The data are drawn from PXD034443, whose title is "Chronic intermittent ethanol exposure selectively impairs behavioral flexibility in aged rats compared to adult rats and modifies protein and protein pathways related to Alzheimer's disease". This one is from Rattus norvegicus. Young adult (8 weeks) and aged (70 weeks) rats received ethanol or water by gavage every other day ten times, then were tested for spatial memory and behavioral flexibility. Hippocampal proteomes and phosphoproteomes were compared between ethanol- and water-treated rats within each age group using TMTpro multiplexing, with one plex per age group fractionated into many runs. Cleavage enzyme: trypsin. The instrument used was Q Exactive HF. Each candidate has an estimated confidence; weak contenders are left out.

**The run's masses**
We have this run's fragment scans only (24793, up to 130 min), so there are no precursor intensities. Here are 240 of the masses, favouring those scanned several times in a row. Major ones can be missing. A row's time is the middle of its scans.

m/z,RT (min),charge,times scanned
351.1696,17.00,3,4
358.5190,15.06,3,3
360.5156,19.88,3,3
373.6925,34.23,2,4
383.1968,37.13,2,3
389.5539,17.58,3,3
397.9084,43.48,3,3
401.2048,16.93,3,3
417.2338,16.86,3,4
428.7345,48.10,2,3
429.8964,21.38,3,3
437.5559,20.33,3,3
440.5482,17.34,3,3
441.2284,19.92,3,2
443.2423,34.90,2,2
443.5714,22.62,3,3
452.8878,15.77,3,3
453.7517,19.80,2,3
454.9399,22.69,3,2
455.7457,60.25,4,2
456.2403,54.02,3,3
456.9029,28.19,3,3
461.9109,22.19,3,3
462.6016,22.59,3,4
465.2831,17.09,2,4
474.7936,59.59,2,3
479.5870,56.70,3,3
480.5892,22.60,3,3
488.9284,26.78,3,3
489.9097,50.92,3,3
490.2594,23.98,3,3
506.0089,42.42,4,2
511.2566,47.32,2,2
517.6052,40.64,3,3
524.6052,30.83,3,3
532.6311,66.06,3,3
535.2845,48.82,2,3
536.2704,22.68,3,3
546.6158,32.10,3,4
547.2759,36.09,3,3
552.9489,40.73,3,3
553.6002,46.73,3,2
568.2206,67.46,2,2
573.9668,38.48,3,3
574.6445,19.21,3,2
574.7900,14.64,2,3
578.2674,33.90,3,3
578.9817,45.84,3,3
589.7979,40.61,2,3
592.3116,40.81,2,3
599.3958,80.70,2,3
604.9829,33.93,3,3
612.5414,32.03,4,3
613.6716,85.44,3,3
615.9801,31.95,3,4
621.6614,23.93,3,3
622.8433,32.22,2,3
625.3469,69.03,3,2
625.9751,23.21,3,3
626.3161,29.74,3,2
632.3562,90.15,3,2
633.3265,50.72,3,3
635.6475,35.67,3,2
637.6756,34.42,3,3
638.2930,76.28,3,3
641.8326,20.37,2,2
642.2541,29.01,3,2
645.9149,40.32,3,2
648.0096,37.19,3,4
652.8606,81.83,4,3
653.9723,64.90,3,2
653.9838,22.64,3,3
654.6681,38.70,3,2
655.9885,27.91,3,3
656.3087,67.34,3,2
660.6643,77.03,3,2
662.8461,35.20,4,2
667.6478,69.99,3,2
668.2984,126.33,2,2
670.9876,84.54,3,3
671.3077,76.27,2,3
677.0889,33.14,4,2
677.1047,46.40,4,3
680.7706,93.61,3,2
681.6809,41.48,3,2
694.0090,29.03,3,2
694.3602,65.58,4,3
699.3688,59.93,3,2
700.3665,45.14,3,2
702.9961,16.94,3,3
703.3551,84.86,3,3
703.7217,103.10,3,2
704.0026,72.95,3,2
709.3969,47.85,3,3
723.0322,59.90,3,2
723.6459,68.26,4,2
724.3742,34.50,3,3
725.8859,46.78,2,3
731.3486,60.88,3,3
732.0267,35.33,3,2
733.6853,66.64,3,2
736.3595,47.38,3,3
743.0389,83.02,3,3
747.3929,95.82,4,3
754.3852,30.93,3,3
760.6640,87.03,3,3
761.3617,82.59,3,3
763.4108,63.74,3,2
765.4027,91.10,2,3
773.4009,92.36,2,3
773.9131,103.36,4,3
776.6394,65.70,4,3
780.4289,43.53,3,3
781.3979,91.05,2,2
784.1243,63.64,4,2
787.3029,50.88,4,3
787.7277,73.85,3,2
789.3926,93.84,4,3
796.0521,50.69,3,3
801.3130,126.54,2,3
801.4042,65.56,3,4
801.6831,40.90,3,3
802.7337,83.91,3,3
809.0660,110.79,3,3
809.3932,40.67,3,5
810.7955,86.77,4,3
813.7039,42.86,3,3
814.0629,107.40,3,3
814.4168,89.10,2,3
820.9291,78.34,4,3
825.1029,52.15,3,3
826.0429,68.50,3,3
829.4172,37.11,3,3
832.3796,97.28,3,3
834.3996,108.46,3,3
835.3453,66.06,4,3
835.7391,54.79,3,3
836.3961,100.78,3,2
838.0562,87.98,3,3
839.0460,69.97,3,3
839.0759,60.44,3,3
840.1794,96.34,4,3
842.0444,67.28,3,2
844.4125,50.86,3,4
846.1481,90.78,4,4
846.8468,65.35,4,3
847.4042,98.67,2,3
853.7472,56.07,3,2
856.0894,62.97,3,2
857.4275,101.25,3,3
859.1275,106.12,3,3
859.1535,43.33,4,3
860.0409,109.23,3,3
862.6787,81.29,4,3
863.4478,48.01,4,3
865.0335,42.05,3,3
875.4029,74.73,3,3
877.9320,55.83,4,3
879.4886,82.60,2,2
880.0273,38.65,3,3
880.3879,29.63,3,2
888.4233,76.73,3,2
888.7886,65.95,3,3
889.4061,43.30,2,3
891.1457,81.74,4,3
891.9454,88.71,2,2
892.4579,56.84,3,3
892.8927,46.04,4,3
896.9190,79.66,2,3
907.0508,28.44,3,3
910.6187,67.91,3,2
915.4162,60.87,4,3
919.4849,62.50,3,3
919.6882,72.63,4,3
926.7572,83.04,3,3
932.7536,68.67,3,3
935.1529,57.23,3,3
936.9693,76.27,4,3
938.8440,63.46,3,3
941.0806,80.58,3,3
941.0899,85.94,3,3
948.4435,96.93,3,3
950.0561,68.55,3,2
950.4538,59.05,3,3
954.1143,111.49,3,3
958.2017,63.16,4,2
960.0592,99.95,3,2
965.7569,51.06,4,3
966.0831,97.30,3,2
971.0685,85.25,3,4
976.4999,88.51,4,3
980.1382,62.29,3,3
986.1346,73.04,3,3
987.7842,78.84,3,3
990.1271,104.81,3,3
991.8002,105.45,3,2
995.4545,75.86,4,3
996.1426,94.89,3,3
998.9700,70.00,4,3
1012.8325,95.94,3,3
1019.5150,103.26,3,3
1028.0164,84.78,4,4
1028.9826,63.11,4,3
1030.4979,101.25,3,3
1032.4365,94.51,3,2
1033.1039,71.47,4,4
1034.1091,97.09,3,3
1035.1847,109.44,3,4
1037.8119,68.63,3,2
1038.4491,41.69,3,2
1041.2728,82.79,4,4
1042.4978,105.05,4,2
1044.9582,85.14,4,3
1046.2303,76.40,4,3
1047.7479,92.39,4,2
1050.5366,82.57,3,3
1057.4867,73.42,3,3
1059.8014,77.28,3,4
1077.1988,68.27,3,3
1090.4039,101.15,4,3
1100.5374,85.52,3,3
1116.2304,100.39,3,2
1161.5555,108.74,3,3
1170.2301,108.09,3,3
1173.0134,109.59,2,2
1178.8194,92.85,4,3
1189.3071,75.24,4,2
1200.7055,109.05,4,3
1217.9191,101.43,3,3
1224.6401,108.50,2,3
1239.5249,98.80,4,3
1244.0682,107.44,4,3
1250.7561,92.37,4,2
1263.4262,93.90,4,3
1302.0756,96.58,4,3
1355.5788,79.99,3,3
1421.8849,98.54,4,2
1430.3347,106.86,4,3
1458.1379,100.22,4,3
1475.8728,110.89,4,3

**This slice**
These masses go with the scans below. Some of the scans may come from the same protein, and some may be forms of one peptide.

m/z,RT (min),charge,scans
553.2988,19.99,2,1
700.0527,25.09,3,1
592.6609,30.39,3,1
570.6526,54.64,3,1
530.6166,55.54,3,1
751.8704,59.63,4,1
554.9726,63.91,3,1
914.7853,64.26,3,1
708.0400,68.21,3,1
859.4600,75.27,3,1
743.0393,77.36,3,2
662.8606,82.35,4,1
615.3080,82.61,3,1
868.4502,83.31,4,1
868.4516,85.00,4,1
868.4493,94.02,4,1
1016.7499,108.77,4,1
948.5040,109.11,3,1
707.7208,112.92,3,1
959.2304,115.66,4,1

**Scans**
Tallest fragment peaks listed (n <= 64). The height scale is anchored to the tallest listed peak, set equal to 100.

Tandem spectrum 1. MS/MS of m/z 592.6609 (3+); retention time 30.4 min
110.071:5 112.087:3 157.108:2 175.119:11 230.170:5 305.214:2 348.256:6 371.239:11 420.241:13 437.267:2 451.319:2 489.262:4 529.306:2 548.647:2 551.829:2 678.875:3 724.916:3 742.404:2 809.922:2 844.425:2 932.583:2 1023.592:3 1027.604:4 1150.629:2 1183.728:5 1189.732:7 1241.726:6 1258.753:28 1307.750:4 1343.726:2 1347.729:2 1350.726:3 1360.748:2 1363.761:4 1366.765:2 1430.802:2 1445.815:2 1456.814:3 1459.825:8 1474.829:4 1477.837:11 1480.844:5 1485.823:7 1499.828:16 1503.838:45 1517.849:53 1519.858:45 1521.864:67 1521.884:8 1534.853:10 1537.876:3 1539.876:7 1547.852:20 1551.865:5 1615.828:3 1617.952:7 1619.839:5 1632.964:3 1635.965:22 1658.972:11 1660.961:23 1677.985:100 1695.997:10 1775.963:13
Peak annotations: 175.12 = y1 +R | 371.24 = y3 +PV | 932.58 = y5 +K[TMTpro]E | 1189.73 = y7 +TR | 678.88 = y8^2 +S[Phospho] | 420.24 = b1 +[TMTpro]-D | 157.11 = y1-H2O | 1258.75 = y8-H3PO4 | 489.26 = b2-H3PO4 | 1307.75 = b6-H3PO4 | 1775.96 = p | 112.09 = Imm-R-NH3 | 305.21 = intact tag
Top candidate: [TMTpro]-DS[Phospho]TRK[TMTpro]EPVR (85%)
From: Microtubule-associated protein 1S (Map1s, P0C5W1)

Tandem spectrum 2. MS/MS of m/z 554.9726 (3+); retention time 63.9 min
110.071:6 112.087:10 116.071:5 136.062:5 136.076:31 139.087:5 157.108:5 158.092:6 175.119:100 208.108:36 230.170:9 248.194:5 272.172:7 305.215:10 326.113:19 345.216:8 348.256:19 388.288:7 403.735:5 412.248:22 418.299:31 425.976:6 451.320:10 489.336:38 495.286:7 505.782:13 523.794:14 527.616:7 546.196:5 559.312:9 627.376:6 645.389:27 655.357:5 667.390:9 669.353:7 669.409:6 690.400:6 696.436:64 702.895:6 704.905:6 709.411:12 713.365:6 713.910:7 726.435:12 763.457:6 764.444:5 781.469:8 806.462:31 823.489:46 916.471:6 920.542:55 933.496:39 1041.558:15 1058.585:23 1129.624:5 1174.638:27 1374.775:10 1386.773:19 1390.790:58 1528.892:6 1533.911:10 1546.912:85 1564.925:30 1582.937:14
Peak annotations: 175.12 = y1 +R | 272.17 = y2 +P | 669.41 = y6 | 726.44 = y7 +G | 823.49 = y8 +P | 412.25 = y8^2 | 920.54 = y9 +P | 418.30 = b1 +[TMTpro]-L | 489.34 = b2 +A | 157.11 = y1-H2O | 158.09 = y1-NH3 | 709.41 = y7-NH3 | 806.46 = y8-NH3 | 403.74 = y8-NH3^2 | 495.29 = y10-H3PO4^2 | 645.39 = b4-H3PO4 | 112.09 = Imm-R-NH3 | 305.22 = intact tag
Top candidate: [TMTpro]-LASS[Phospho]PPGGALRPR (98%)
From: Proline-rich transmembrane protein 3 (Prrt3, D3ZWQ0)

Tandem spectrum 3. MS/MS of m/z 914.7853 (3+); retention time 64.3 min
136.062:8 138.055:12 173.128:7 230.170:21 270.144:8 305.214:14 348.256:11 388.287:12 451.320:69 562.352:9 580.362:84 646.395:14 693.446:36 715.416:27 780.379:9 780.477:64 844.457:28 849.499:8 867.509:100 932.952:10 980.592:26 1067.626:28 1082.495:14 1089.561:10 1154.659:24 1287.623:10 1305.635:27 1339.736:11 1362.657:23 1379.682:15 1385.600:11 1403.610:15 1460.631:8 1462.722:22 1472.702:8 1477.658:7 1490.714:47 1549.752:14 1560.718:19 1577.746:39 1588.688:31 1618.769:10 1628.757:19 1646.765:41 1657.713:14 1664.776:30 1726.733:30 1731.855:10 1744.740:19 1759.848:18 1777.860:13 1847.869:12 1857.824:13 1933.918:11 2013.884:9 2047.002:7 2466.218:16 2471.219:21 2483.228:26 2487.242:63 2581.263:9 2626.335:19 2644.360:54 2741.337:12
Peak annotations: 451.32 = y1 +K[TMTpro] | 580.36 = y2 +E | 693.45 = y3 +L | 780.48 = y4 +S | 867.51 = y5 +S | 980.59 = y6 +L | 1067.63 = y7 +S | 1154.66 = y8 +S | 1339.74 = y10 +GQ | 646.40 = b3 +[TMTpro]-RAN | 1403.61 = b10 | 1460.63 = b11 +G | 1588.69 = b12 +Q | 562.35 = y2-H2O | 849.50 = y5-H2O | 715.42 = b4-H3PO4 | 844.46 = b5-H3PO4 | 1082.50 = b7-H2O | 1089.56 = b8-H3PO4 | 1305.64 = b10-H3PO4 | 1385.60 = b10-H2O | 1362.66 = b11-H3PO4 | 1490.71 = b12-H3PO4 | 1577.75 = b13-H3PO4 | 1657.71 = b13-H2O | 1664.78 = b14-H3PO4 | 1744.74 = b14-H2O | 1777.86 = b15-H3PO4 | 1857.82 = b15-H2O | 932.95 = b16-H3PO4^2 | 305.21 = intact tag
Top candidate: [TMTpro]-RANS[Phospho]EASSSEGQSSLSSLEK[TMTpro] (35%) / [TMTpro]-RANSEAS[Phospho]SSEGQSSLSSLEK[TMTpro] (35%) / [TMTpro]-RANSEASS[Phospho]SEGQSSLSSLEK[TMTpro] (20%)
From: AT hook, DNA binding motif, containing 1 (Ahdc1, D4A5R3)

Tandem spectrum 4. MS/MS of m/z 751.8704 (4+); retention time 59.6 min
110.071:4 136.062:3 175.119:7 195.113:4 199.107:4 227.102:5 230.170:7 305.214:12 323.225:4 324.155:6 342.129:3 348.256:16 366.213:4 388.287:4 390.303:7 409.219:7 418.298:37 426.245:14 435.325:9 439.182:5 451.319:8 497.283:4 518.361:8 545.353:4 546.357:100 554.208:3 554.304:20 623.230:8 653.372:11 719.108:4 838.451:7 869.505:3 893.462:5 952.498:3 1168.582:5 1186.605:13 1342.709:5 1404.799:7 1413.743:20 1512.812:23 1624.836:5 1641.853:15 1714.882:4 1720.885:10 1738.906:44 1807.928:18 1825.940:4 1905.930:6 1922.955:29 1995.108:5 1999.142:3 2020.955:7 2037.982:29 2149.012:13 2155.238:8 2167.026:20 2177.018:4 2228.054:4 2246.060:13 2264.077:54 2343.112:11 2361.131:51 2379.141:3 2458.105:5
Peak annotations: 175.12 = y1 +R | 426.25 = y4 +PPG | 497.28 = y5 +A | 554.30 = y6 +G | 653.37 = y7 +V | 838.45 = y9 +GQ | 952.50 = y10 +N | 1186.61 = y12 +PH | 1342.71 = y13 +R | 1413.74 = y14 +A | 1512.81 = y15 +V | 1641.85 = y16 +E | 1738.91 = y17 +P | 418.30 = b1 +[TMTpro]-L | 546.36 = b2 +Q | 869.51 = b5 +PPE | 2167.03 = b16 | 409.22 = y4-NH3 | 1624.84 = y16-NH3 | 1807.93 = y18-H3PO4 | 1922.96 = y19-H3PO4 | 2037.98 = y20-H3PO4 | 2264.08 = y22-H3PO4 | 2361.13 = y23-H3PO4 | 1168.58 = b8-H3PO4 | 1720.89 = b13-H3PO4 | 2149.01 = b16-H2O | 390.30 = a1 | 518.36 = a2 | 195.11 = internal-PP | 199.11 = internal-PE-CO | 227.10 = internal-PE | 324.16 = internal-PPE | 342.13 = internal-PED | 439.18 = internal-PPED | 554.21 = internal-PPEDD | 110.07 = Imm-H | 305.21 = intact tag
Top candidate: [TMTpro]-LQPPEDDS[Phospho]PEVARPHNGQVGAPPGR (99%)
From: Protein phosphatase 1 regulatory subunit 16A (Ppp1r16a, A6HSC4)

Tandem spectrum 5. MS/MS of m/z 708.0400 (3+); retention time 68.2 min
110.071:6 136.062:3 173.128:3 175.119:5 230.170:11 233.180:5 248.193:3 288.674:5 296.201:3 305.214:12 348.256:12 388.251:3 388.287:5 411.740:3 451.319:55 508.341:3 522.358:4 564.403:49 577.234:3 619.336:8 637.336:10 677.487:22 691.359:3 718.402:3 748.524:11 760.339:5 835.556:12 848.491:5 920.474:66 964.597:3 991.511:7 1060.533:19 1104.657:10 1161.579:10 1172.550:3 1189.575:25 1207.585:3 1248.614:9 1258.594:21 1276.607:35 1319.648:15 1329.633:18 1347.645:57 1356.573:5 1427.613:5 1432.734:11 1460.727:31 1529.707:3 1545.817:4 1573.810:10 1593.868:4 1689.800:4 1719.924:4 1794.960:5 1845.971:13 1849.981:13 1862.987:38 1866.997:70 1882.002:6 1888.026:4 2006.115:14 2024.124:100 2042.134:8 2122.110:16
Peak annotations: 451.32 = y1 +K[TMTpro] | 564.40 = y2 +L | 677.49 = y3 +L | 748.52 = y4 +A | 835.56 = y5 +S | 964.60 = y6 +E | 288.67 = b2^2 +[TMTpro]-RD | 920.47 = b6 | 991.51 = b7 +A | 1104.66 = y8-H3PO4 | 1060.53 = b8-H3PO4 | 1189.58 = b9-H3PO4 | 1276.61 = b10-H3PO4 | 1356.57 = b10-H2O | 1347.65 = b11-H3PO4 | 1427.61 = b11-H2O | 1460.73 = b12-H3PO4 | 1573.81 = b13-H3PO4 | 2122.11 = p | 305.21 = intact tag
Top candidate: [TMTpro]-RDTAGDAS[Phospho]ESALLK[TMTpro] (99%)
From: Sodium/potassium-transporting ATPase subunit alpha-2 (Atp1a2, P06686)

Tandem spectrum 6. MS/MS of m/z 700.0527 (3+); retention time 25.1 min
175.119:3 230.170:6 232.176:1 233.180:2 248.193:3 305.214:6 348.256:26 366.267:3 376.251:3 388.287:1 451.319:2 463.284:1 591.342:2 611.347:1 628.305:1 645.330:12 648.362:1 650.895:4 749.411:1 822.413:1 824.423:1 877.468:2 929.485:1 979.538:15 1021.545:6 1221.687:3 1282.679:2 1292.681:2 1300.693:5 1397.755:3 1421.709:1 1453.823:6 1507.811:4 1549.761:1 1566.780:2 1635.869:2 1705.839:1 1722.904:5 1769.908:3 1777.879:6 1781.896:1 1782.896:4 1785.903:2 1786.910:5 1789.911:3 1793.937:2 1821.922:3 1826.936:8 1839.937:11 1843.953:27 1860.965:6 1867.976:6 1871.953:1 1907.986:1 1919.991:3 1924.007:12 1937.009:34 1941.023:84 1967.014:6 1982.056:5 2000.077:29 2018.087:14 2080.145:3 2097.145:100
Peak annotations: 175.12 = y1 +R | 645.33 = y6 | 1221.69 = y9 +GSK[TMTpro] | 611.35 = y9^2 | 1507.81 = y12 +GTQ | 1635.87 = y13 +Q | 1722.90 = y14 +S | 376.25 = b1 +[TMTpro]-A | 463.28 = b2 +S | 591.34 = b3 +Q | 648.36 = b4 +G | 749.41 = b5 +T | 877.47 = b6 +Q | 1453.82 = b9 +GSK[TMTpro] | 628.31 = y6-NH3 | 348.26 = a1 | 305.21 = intact tag
Top candidate: [TMTpro]-ASQGTQGSK[TMTpro]PAQSSR (99%)
From: Similar to human chromosome 1 open reading frame 198 (C19h1orf198, D3ZY47)

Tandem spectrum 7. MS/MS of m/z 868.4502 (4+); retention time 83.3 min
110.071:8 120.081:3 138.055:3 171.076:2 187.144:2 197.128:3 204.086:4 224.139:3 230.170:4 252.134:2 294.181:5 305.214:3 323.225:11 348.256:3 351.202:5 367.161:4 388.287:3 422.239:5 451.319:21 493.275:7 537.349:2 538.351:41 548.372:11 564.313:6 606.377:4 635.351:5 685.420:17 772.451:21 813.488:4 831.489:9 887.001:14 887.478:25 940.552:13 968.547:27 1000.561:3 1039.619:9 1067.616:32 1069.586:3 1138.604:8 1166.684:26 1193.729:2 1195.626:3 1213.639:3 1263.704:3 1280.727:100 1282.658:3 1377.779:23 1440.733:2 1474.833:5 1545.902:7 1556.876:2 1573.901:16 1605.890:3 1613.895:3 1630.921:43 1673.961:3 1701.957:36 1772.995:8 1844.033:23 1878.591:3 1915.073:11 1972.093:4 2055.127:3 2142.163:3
Peak annotations: 451.32 = y1 +K[TMTpro] | 538.35 = y2 +S | 685.42 = y3 +F | 772.45 = y4 +S | 887.48 = y5 +D | 1000.56 = y6 +L | 606.38 = b3 +[TMTpro]-TSL | 831.49 = b5 +PQ | 968.55 = b6 +H | 1067.62 = b7 +V | 1166.68 = b8 +V | 1280.73 = b9 +N | 1377.78 = b10 +P | 1474.83 = b11 +P | 1573.90 = b12 +V | 1630.92 = b13 +G | 1701.96 = b14 +A | 1773.00 = b15 +A | 887.00 = b15^2 | 1844.03 = b16 +A | 1915.07 = b17 +A | 1972.09 = b18 +G | 1069.59 = y7-H3PO4 | 1213.64 = y9-H3PO4 | 1263.70 = b9-NH3 | 1556.88 = b12-NH3 | 1613.90 = b13-NH3 | 2055.13 = b19-H2O | 2142.16 = b20-H2O | 940.55 = a6 | 1039.62 = a7 | 1545.90 = a12 | 1673.96 = a14 | 197.13 = internal-PV | 294.18 = internal-PPV | 351.20 = internal-PPVG | 422.24 = internal-PPVGA | 493.28 = internal-PPVGAA | 110.07 = Imm-H | 120.08 = Imm-F | 305.21 = intact tag
Top candidate: [TMTpro]-TSLPQHVVNPPVGAAAAGTSGSS[Phospho]LDSFSK[TMTpro] (55%) / [TMTpro]-TSLPQHVVNPPVGAAAAGTSGS[Phospho]SLDSFSK[TMTpro] (20%) / [TMTpro]-TSLPQHVVNPPVGAAAAGTS[Phospho]GSSLDSFSK[TMTpro] (10%) / [TMTpro]-TSLPQHVVNPPVGAAAAGT[Phospho]SGSSLDSFSK[TMTpro] (10%)
From: Proline-rich transmembrane protein 3 (Prrt3, D3ZWQ0)

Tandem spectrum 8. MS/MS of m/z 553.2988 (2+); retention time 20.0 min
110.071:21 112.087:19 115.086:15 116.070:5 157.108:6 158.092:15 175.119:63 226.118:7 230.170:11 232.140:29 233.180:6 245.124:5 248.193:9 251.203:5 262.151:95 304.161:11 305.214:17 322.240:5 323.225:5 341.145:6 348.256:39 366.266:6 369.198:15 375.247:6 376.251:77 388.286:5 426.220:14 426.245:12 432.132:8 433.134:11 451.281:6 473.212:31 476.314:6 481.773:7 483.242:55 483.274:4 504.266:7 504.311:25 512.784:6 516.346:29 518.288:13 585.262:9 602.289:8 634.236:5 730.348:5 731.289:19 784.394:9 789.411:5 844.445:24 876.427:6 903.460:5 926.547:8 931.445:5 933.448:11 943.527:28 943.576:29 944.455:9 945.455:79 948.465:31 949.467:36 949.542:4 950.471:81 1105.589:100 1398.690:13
Peak annotations: 175.12 = y1 +R | 262.15 = y2 +S | 602.29 = y5 +PQD | 730.35 = y6 +Q | 376.25 = b1 +[TMTpro]-A | 504.31 = b2 +Q | 844.45 = b5 +PQD | 157.11 = y1-H2O | 158.09 = y1-NH3 | 245.12 = y2-NH3 | 585.26 = y5-NH3 | 348.26 = a1 | 476.31 = a2 | 1105.59 = p | 341.15 = internal-PQD | 112.09 = Imm-R-NH3 | 305.21 = intact tag
Top candidate: [TMTpro]-AQPQDSR (95%)
From: Splicing factor 3b, subunit 2 (Predicted), isoform CRA_a (Sf3b2, A6HZ38)

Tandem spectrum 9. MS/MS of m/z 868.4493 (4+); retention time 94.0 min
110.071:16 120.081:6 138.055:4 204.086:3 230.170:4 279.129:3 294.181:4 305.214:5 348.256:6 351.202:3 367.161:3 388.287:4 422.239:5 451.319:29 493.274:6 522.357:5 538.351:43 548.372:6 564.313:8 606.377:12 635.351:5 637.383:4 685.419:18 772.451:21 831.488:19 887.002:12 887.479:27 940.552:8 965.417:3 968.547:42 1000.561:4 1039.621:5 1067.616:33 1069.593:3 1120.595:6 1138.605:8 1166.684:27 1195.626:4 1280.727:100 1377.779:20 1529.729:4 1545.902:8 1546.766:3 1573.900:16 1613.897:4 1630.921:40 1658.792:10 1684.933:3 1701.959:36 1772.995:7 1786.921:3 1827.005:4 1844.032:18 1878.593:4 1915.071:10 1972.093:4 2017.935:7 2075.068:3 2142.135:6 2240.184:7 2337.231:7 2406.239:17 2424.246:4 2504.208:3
Peak annotations: 451.32 = y1 +K[TMTpro] | 538.35 = y2 +S | 685.42 = y3 +F | 772.45 = y4 +S | 887.48 = y5 +D | 1000.56 = y6 +L | 606.38 = b3 +[TMTpro]-TSL | 831.49 = b5 +PQ | 968.55 = b6 +H | 1067.62 = b7 +V | 1166.68 = b8 +V | 1280.73 = b9 +N | 1377.78 = b10 +P | 1573.90 = b12 +PV | 1630.92 = b13 +G | 1701.96 = b14 +A | 1773.00 = b15 +A | 887.00 = b15^2 | 1844.03 = b16 +A | 1915.07 = b17 +A | 1972.09 = b18 +G | 1069.59 = y7-H3PO4 | 1613.90 = b13-NH3 | 1684.93 = b14-NH3 | 1827.01 = b16-NH3 | 940.55 = a6 | 1039.62 = a7 | 1545.90 = a12 | 294.18 = internal-PPV | 351.20 = internal-PPVG | 422.24 = internal-PPVGA | 493.27 = internal-PPVGAA | 110.07 = Imm-H | 120.08 = Imm-F | 305.21 = intact tag
Top candidate: [TMTpro]-TSLPQHVVNPPVGAAAAGTSGSS[Phospho]LDSFSK[TMTpro] (40%) / [TMTpro]-TSLPQHVVNPPVGAAAAGTS[Phospho]GSSLDSFSK[TMTpro] (25%) / [TMTpro]-TSLPQHVVNPPVGAAAAGTSGS[Phospho]SLDSFSK[TMTpro] (15%) / [TMTpro]-TSLPQHVVNPPVGAAAAGT[Phospho]SGSSLDSFSK[TMTpro] (15%)
From: Proline-rich transmembrane protein 3 (Prrt3, D3ZWQ0)

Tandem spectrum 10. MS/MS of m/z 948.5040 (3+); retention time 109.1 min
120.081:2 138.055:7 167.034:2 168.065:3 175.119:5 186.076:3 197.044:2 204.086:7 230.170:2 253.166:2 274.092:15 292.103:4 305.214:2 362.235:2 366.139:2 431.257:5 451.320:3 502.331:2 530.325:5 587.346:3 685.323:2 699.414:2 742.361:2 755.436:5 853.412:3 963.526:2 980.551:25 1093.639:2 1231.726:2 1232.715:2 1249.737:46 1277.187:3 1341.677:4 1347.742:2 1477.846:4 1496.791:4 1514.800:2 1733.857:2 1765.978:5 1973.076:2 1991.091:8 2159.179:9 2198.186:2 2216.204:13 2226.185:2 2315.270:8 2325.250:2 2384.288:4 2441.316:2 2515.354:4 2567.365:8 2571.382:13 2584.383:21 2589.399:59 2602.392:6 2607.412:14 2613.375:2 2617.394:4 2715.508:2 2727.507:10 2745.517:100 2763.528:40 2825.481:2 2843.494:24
Peak annotations: 175.12 = y1 +R | 699.41 = y6 | 980.55 = y9 +PPS | 1249.74 = y11 +LR | 1477.85 = y13 +LD | 1991.09 = y18 | 2159.18 = y20 +PA | 2216.20 = y21 +G | 2315.27 = y22 +V | 362.24 = b1 +[TMTpro]-G | 685.32 = b4 +S[Phospho]VG | 853.41 = b6 +PA | 963.53 = y9-NH3 | 1231.73 = y11-H2O | 1232.72 = y11-NH3 | 1347.74 = y12-NH3 | 1973.08 = y18-H2O | 2198.19 = y21-H2O | 2384.29 = y23-H3PO4 | 431.26 = b2-H3PO4 | 530.33 = b3-H3PO4 | 587.35 = b4-H3PO4 | 755.44 = b6-H3PO4 | 1496.79 = b13-H3PO4 | 1765.98 = b15-H3PO4 | 2843.49 = p | 305.21 = intact tag
Top candidate: [TMTpro]-GS[Phospho]VGPAPSLSELDLRPPSPINLSR (90%)
From: Proline-rich transmembrane protein 3 (Prrt3, D3ZWQ0)

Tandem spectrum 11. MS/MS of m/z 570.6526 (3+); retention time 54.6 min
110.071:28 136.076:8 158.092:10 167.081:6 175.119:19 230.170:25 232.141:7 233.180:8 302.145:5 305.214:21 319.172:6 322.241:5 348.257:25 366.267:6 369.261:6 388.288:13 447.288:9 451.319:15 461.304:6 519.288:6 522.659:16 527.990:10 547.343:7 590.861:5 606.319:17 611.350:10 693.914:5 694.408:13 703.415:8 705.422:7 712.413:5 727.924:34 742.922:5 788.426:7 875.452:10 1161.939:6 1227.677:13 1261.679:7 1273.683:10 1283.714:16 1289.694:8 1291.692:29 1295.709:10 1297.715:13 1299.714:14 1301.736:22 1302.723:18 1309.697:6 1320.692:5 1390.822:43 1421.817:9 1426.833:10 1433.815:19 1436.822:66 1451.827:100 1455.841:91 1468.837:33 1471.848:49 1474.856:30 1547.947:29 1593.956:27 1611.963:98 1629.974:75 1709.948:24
Peak annotations: 175.12 = y1 +R | 232.14 = y2 +G | 319.17 = y3 +S | 519.29 = y5 +SI | 606.32 = y6 +S | 369.26 = b1^2 +[TMTpro]-K[TMTpro] | 158.09 = y1-NH3 | 302.15 = y3-NH3 | 788.43 = y8-H3PO4 | 875.45 = y9-H3PO4 | 447.29 = b3-H3PO4^2 | 547.34 = b5-H3PO4^2 | 590.86 = b6-H3PO4^2 | 1709.95 = p | 305.21 = intact tag
Top candidate: [TMTpro]-K[TMTpro]SS[Phospho]ISSISGR (80%) / [TMTpro]-K[TMTpro]S[Phospho]SISSISGR (10%)
From: Pleckstrin homology-like domain, family B, member 2 (Phldb2, D4A779)

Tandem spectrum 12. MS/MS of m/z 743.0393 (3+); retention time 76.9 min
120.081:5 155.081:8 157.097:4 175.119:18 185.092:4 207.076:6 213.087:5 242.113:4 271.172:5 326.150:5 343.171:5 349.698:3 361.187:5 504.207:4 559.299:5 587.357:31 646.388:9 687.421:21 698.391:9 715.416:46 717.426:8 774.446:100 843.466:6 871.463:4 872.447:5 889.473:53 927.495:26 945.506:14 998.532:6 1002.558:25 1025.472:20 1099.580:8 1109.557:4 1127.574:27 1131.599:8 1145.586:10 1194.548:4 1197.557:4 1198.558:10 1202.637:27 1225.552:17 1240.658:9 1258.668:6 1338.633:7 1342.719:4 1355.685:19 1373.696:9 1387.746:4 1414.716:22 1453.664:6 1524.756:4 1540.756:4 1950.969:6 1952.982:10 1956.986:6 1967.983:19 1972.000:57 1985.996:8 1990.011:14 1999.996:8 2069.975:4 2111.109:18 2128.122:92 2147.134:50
Peak annotations: 175.12 = y1 +R | 646.39 = y6 | 717.43 = y7 +A | 774.45 = y8 +G | 889.47 = y9 +D | 1002.56 = y10 +L | 1131.60 = y11 +E | 1202.64 = y12 +A | 1414.72 = y14 +PD | 343.17 = b3^2 +[TMTpro]-RGS[Phospho] | 1025.47 = b6 +QPD | 1225.55 = b8 +AE | 1338.63 = b9 +L | 1453.66 = b10 +D | 871.46 = y9-H2O | 872.45 = y9-NH3 | 1524.76 = y15-H2O | 587.36 = b3-H3PO4 | 715.42 = b4-H3PO4 | 927.50 = b6-H3PO4 | 998.53 = b7-H3PO4 | 1127.57 = b8-H3PO4 | 1240.66 = b9-H3PO4 | 1355.69 = b10-H3PO4 | 1540.76 = b13-H3PO4 | 1197.56 = a8 | 185.09 = internal-PD-CO | 213.09 = internal-PD
Top candidate: [TMTpro]-RGS[Phospho]QPDAELDGAGTSLLR (99%)
From: Proline-rich transmembrane protein 3 (Prrt3, D3ZWQ0)

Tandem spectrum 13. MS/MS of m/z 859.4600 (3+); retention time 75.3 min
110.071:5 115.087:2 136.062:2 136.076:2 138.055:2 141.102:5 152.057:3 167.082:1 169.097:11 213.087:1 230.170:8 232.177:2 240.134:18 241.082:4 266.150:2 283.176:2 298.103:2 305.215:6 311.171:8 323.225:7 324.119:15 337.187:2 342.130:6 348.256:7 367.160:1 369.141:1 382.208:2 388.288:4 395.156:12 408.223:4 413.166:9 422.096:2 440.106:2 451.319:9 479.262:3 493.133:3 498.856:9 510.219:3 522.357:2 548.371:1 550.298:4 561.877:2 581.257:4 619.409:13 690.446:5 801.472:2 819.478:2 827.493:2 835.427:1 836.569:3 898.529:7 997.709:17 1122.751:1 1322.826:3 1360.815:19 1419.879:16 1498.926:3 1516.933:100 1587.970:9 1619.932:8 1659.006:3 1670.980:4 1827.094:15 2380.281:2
Peak annotations: 451.32 = y1 +K[TMTpro] | 522.36 = y2 +A | 619.41 = y3 +P | 690.45 = y4 +A | 1122.75 = y5 +K[TMTpro] | 561.88 = y5^2 | 1322.83 = y7 +AE | 1419.88 = y8 +P | 1516.93 = y9 +P | 1587.97 = y10 +A | 1659.01 = y11 +A | 1827.09 = y13 +PA | 440.11 = b3 +[Acetyl]-S[Phospho]ET | 1498.93 = y9-H2O | 241.08 = b2-H3PO4 | 342.13 = b3-H3PO4 | 422.10 = b3-H2O | 413.17 = b4-H3PO4 | 493.13 = b4-H2O | 510.22 = b5-H3PO4 | 581.26 = b6-H3PO4 | 141.10 = internal-AP-CO | 169.10 = internal-AP | 240.13 = internal-APA | 266.15 = internal-APP | 311.17 = internal-APAA | 337.19 = internal-PAAP | 408.22 = internal-PAAPA | 479.26 = internal-PAAPAA | 801.47 = internal-PAEK[TMTpro]A | 827.49 = internal-PPAEK[TMTpro] | 898.53 = internal-PPAEK[TMTpro]A | 305.22 = intact tag
Top candidate: [Acetyl]-S[Phospho]ETAPAAPAAAPPAEK[TMTpro]APAK[TMTpro] (90%) / [Acetyl]-SET[Phospho]APAAPAAAPPAEK[TMTpro]APAK[TMTpro] (5%)
From: a variant or close relative of Histone H1.4 (H1-4, P15865)

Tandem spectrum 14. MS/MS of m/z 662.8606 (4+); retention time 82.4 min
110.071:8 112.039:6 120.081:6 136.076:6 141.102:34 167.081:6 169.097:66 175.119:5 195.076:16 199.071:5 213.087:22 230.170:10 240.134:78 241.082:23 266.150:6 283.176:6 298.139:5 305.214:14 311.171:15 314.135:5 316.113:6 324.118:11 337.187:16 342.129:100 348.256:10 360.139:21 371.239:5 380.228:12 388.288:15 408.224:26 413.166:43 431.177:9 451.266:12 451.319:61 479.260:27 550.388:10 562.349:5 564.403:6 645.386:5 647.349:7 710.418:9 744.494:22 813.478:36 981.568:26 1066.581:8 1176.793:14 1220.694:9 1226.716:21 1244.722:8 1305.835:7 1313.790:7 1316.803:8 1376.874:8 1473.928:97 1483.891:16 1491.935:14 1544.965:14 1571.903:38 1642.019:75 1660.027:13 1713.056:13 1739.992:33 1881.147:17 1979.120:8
Peak annotations: 451.32 = y1 +K[TMTpro] | 564.40 = y2 +I | 1571.90 = y8 | 1739.99 = y10 +PA | 1979.12 = y13 +PAA | 360.14 = b3 +[Acetyl]-SET | 431.18 = b4 +A | 744.49 = y4-H3PO4 | 1176.79 = y5-H3PO4 | 1305.84 = y6-H3PO4 | 1376.87 = y7-H3PO4 | 1473.93 = y8-H3PO4 | 1544.97 = y9-H3PO4 | 1642.02 = y10-H3PO4 | 1713.06 = y11-H3PO4 | 1881.15 = y13-H3PO4 | 241.08 = b2-H2O | 342.13 = b3-H2O | 413.17 = b4-H2O | 141.10 = internal-AP-CO | 169.10 = internal-AP | 240.13 = internal-APA | 266.15 = internal-PAP | 298.14 = internal-PAE | 311.17 = internal-APAA | 337.19 = internal-PAAP | 408.22 = internal-PAAPA | 479.26 = internal-PAAPAA | 562.35 = internal-EK[TMTpro] | 305.21 = intact tag
Top candidate: [Acetyl]-SETAPAAPAAPAPAEK[TMTpro]T[Phospho]PIK[TMTpro] (99%)
From: Histone H1.4 (H1-4, P15865)

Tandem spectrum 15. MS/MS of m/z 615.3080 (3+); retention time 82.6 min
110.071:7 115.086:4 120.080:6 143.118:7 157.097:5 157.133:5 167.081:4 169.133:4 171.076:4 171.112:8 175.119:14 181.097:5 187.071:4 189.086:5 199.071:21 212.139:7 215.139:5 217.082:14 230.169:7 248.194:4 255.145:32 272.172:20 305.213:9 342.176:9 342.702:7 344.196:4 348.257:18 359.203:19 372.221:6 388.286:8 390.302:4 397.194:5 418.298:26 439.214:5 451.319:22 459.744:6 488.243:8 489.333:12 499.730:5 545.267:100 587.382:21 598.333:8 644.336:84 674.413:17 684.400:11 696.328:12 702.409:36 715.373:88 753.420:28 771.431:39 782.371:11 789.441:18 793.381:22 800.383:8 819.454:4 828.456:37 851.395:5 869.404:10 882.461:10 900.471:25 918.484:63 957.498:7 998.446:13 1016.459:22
Peak annotations: 175.12 = y1 +R | 272.17 = y2 +P | 359.20 = y3 +S | 488.24 = y4 +E | 545.27 = y5 +G | 644.34 = y6 +V | 715.37 = y7 +A | 828.46 = y8 +L | 957.50 = y9 +E | 418.30 = b1 +[TMTpro]-L | 489.33 = b2 +A | 800.38 = b5 +S[Phospho]GS | 1016.46 = b7 +SE | 255.15 = y2-NH3 | 342.18 = y3-NH3 | 702.41 = b5-H3PO4 | 782.37 = b5-H2O | 789.44 = b6-H3PO4 | 869.40 = b6-H2O | 918.48 = b7-H3PO4 | 998.45 = b7-H2O | 390.30 = a1 | 143.12 = internal-AV-CO | 157.10 = internal-VG | 171.11 = internal-AV | 187.07 = internal-GE | 189.09 = internal-SE-CO | 199.07 = internal-SE-H2O | 217.08 = internal-SE | 305.21 = intact tag
Top candidate: [TMTpro]-LAS[Phospho]GSSELAVGESPR (90%) / [TMTpro]-LASGS[Phospho]SELAVGESPR (10%)
From: Sorting nexin 7 (Snx7, F7EXP7)

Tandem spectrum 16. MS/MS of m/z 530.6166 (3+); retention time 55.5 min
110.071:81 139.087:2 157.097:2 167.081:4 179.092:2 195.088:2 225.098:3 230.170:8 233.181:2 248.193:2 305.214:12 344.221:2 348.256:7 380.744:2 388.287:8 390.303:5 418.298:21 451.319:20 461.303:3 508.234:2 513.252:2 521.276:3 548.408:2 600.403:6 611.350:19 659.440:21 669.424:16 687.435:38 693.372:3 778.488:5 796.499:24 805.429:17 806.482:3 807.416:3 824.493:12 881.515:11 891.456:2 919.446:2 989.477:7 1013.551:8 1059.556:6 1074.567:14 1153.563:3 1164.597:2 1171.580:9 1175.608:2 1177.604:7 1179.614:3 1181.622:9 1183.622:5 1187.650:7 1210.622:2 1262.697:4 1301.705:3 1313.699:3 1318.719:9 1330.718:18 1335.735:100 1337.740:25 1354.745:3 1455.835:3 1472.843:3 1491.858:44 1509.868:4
Peak annotations: 451.32 = y1 +K[TMTpro] | 611.35 = y2 +C[Carbamidomethyl] | 805.43 = y4 +HG | 418.30 = b1 +[TMTpro]-I | 1074.57 = y7-H3PO4 | 600.40 = b3-H3PO4 | 687.44 = b4-H3PO4 | 824.49 = b5-H3PO4 | 881.52 = b6-H3PO4 | 521.28 = b7-H3PO4^2 | 390.30 = a1 | 110.07 = Imm-H | 305.21 = intact tag
Top candidate: [TMTpro]-IIS[Phospho]SHGC[Carbamidomethyl]K[TMTpro] (90%) / [TMTpro]-IISS[Phospho]HGC[Carbamidomethyl]K[TMTpro] (10%)
From: Sodium/potassium-transporting ATPase subunit alpha-2 (Atp1a2, P06686)

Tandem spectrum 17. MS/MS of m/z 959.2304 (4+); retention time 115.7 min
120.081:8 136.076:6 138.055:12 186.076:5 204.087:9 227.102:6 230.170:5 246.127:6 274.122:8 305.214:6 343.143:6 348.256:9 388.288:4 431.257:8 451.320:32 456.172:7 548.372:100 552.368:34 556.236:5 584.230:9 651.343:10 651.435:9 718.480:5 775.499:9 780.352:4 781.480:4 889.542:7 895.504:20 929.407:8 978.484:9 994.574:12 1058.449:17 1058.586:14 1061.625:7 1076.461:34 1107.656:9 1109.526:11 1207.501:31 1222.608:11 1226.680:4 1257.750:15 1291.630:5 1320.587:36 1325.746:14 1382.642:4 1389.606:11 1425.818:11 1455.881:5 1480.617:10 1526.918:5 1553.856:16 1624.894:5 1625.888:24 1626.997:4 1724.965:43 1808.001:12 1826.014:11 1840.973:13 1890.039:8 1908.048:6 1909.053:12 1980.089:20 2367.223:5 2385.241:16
Peak annotations: 451.32 = y1 +K[TMTpro] | 548.37 = y2 +P | 718.48 = y4 +GL | 775.50 = y5 +G | 889.54 = y6 +N | 1061.63 = y8 +TA | 1257.75 = y10 +PV | 1840.97 = y17 | 1076.46 = b6 | 1207.50 = b7 +M | 1320.59 = b8 +I | 1480.62 = b9 +C[Carbamidomethyl] | 651.34 = b3-H3PO4 | 929.41 = b5-H2O | 978.48 = b6-H3PO4 | 1058.45 = b6-H2O | 1109.53 = b7-H3PO4 | 1222.61 = b8-H3PO4 | 1382.64 = b9-H3PO4 | 227.10 = internal-PE | 246.13 = internal-IC[Carbamidomethyl]-CO | 274.12 = internal-IC[Carbamidomethyl] | 456.17 = internal-PEGGD | 136.08 = Imm-Y | 305.21 = intact tag
Top candidate: [TMTpro]-NYS[Phospho]PTEMIC[Carbamidomethyl]ISSLLPEGGDGAPVTANGGLPK[TMTpro] (90%)
From: Selectin P ligand (Selplg, A0A8I6A4X3)

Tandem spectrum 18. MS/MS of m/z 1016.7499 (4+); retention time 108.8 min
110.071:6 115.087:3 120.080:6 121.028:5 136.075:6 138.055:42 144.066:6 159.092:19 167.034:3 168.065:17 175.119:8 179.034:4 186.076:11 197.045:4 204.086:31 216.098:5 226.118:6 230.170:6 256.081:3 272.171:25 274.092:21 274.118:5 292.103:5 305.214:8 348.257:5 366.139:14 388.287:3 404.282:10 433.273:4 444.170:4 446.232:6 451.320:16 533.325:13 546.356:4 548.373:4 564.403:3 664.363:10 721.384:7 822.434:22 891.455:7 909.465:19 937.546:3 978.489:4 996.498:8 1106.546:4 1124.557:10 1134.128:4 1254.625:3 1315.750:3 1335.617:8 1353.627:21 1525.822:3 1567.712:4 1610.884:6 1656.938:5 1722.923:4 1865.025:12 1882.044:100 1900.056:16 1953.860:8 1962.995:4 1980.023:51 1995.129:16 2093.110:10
Peak annotations: 175.12 = y1 +R | 272.17 = y2 +P | 1980.02 = y14 | 2093.11 = y15 +I | 404.28 = b1 +[TMTpro]-V | 533.33 = b2 +E | 664.36 = b3 +M | 721.38 = b4 +G | 822.43 = b5 +T | 909.47 = b6 +S | 996.50 = b7 +S | 1124.56 = b8 +Q | 1353.63 = b10 +ND | 1567.71 = b12 +VD | 1656.94 = y12-H3PO4 | 1882.04 = y14-H3PO4 | 1963.00 = y14-NH3 | 1995.13 = y15-H3PO4 | 891.46 = b6-H2O | 978.49 = b7-H2O | 1106.55 = b8-H2O | 1335.62 = b10-H2O | 1953.86 = b15-H2O | 216.10 = internal-SQ | 226.12 = internal-PQ | 274.12 = internal-SW | 444.17 = internal-NDVD | 159.09 = Imm-W | 305.21 = intact tag
Top candidate: [TMTpro]-VEMGTSSQNDVDMSWIPQETLNQINK[TMTpro]AS[Phospho]PR (90%) / [TMTpro]-VEMGTSSQNDVDMSWIPQET[Phospho]LNQINK[TMTpro]ASPR (5%)
From: Translocon-associated protein subunit alpha (Ssr1, Q4V7D1)

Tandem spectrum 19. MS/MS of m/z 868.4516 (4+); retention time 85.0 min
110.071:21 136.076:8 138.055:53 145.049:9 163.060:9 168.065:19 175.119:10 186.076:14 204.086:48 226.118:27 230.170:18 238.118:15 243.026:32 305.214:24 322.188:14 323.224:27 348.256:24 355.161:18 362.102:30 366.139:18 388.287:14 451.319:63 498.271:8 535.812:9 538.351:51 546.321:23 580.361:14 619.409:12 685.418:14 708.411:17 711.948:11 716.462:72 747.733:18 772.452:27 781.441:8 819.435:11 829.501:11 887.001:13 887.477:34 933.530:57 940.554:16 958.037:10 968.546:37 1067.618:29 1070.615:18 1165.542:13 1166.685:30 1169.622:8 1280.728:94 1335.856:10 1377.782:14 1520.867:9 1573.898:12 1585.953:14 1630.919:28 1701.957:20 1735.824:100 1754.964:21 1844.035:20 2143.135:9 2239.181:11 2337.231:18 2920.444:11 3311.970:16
Peak annotations: 451.32 = y1 +K[TMTpro] | 538.35 = y2 +S | 685.42 = y3 +F | 772.45 = y4 +S | 887.48 = y5 +D | 968.55 = b6 | 1067.62 = b7 +V | 1166.69 = b8 +V | 1280.73 = b9 +N | 1377.78 = b10 +P | 1573.90 = b12 +PV | 1630.92 = b13 +G | 1701.96 = b14 +A | 887.00 = b15^2 +A | 1844.04 = b16 +A | 958.04 = b17^2 +A | 940.55 = a6 | 110.07 = Imm-H | 305.21 = intact tag
Top candidate: [TMTpro]-TSLPQHVVNPPVGAAAAGTS[Phospho]GSSLDSFSK[TMTpro] (35%) / [TMTpro]-TSLPQHVVNPPVGAAAAGTSGSS[Phospho]LDSFSK[TMTpro] (25%) / [TMTpro]-TSLPQHVVNPPVGAAAAGTSGS[Phospho]SLDSFSK[TMTpro] (25%) / [TMTpro]-TSLPQHVVNPPVGAAAAGT[Phospho]SGSSLDSFSK[TMTpro] (15%)
From: Proline-rich transmembrane protein 3 (Prrt3, D3ZWQ0)

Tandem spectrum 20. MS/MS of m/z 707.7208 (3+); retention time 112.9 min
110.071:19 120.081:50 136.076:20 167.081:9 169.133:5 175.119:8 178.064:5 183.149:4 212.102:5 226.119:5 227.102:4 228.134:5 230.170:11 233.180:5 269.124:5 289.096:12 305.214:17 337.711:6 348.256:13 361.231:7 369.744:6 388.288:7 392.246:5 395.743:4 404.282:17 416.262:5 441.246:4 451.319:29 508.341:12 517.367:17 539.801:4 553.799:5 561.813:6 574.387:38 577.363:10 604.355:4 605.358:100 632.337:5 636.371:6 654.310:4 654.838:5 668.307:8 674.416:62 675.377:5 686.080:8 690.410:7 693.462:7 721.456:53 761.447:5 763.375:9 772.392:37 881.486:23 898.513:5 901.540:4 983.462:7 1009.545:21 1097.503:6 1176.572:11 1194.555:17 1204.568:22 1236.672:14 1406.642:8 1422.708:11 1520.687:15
Peak annotations: 451.32 = y1 +K[TMTpro] | 508.34 = y2 +G | 772.39 = y4 +PS[Phospho] | 404.28 = b1 +[TMTpro]-V | 517.37 = b2 +L | 574.39 = b3 +G | 721.46 = b4 +F | 881.49 = b5 +C[Carbamidomethyl] | 1009.55 = b6 +Q | 1236.67 = b8 +LN | 577.36 = y3-H3PO4 | 674.42 = y4-H3PO4 | 337.71 = y4-H3PO4^2 | 901.54 = y6-H3PO4 | 693.46 = a4 | 228.13 = internal-LN | 289.10 = internal-C[Carbamidomethyl]Q | 120.08 = Imm-F | 305.21 = intact tag
Top candidate: [TMTpro]-VLGFC[Carbamidomethyl]QLNLPS[Phospho]GK[TMTpro] (99%)
From: Sodium/potassium-transporting ATPase subunit alpha-2 (Atp1a2, P06686)

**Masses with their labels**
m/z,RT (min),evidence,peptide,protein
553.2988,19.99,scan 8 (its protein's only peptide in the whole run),[TMTpro]-AQPQDSR,Sf3b2 (rests on one peptide)
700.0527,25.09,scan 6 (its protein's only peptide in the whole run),[TMTpro]-ASQGTQGSK[TMTpro]PAQSSR,C19h1orf198 (rests on one peptide)
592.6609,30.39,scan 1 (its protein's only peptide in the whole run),[TMTpro]-DS[Phospho]TRK[TMTpro]EPVR,Map1s (rests on one peptide)
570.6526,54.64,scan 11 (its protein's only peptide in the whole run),[TMTpro]-K[TMTpro]SS[Phospho]ISSISGR (site uncertain),Phldb2 (rests on one peptide)
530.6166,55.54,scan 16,[TMTpro]-IIS[Phospho]SHGC[Carbamidomethyl]K[TMTpro] (site uncertain),Atp1a2
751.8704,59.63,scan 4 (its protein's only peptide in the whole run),[TMTpro]-LQPPEDDS[Phospho]PEVARPHNGQVGAPPGR,Ppp1r16a (rests on one peptide)
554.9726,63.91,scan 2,[TMTpro]-LASS[Phospho]PPGGALRPR,Prrt3
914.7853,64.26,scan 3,[TMTpro]-RANS[Phospho]EASSSEGQSSLSSLEK[TMTpro] (site uncertain),Ahdc1
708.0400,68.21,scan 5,[TMTpro]-RDTAGDAS[Phospho]ESALLK[TMTpro],Atp1a2
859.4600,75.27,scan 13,[Acetyl]-S[Phospho]ETAPAAPAAAPPAEK[TMTpro]APAK[TMTpro] (site uncertain),a variant or close relative of H1-4
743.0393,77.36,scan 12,[TMTpro]-RGS[Phospho]QPDAELDGAGTSLLR,Prrt3
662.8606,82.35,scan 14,[Acetyl]-SETAPAAPAAPAPAEK[TMTpro]T[Phospho]PIK[TMTpro],H1-4
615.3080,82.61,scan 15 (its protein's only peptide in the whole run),[TMTpro]-LAS[Phospho]GSSELAVGESPR (site uncertain),Snx7 (rests on one peptide)
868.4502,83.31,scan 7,[TMTpro]-TSLPQHVVNPPVGAAAAGTSGSS[Phospho]LDSFSK[TMTpro] (site uncertain),Prrt3
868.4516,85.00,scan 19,[TMTpro]-TSLPQHVVNPPVGAAAAGTS[Phospho]GSSLDSFSK[TMTpro] (site uncertain),Prrt3
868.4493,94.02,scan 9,[TMTpro]-TSLPQHVVNPPVGAAAAGTSGSS[Phospho]LDSFSK[TMTpro] (site uncertain),Prrt3
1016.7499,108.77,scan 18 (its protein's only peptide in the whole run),[TMTpro]-VEMGTSSQNDVDMSWIPQETLNQINK[TMTpro]AS[Phospho]PR (site uncertain),Ssr1 (rests on one peptide)
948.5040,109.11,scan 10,[TMTpro]-GS[Phospho]VGPAPSLSELDLRPPSPINLSR,Prrt3
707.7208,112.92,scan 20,[TMTpro]-VLGFC[Carbamidomethyl]QLNLPS[Phospho]GK[TMTpro],Atp1a2
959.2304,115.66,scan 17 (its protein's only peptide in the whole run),[TMTpro]-NYS[Phospho]PTEMIC[Carbamidomethyl]ISSLLPEGGDGAPVTANGGLPK[TMTpro],Selplg (rests on one peptide)

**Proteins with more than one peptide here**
- Scans 2, 7, 9, 10, 12 and 19: 4 peptides of Proline-rich transmembrane protein 3 (Prrt3, D3ZWQ0). These scans cover residues 787-810, 835-865 and 878-906 of its 978 residues.
- Scans 5, 16 and 20: 3 peptides of Sodium/potassium-transporting ATPase subunit alpha-2 (Atp1a2, P06686). These scans cover residues 203-210, 443-456 and 549-561 of its 1020 residues.
- Scans 13 and 14: 2 peptides of Histone H1.4 (H1-4, P15865) or of its close relatives.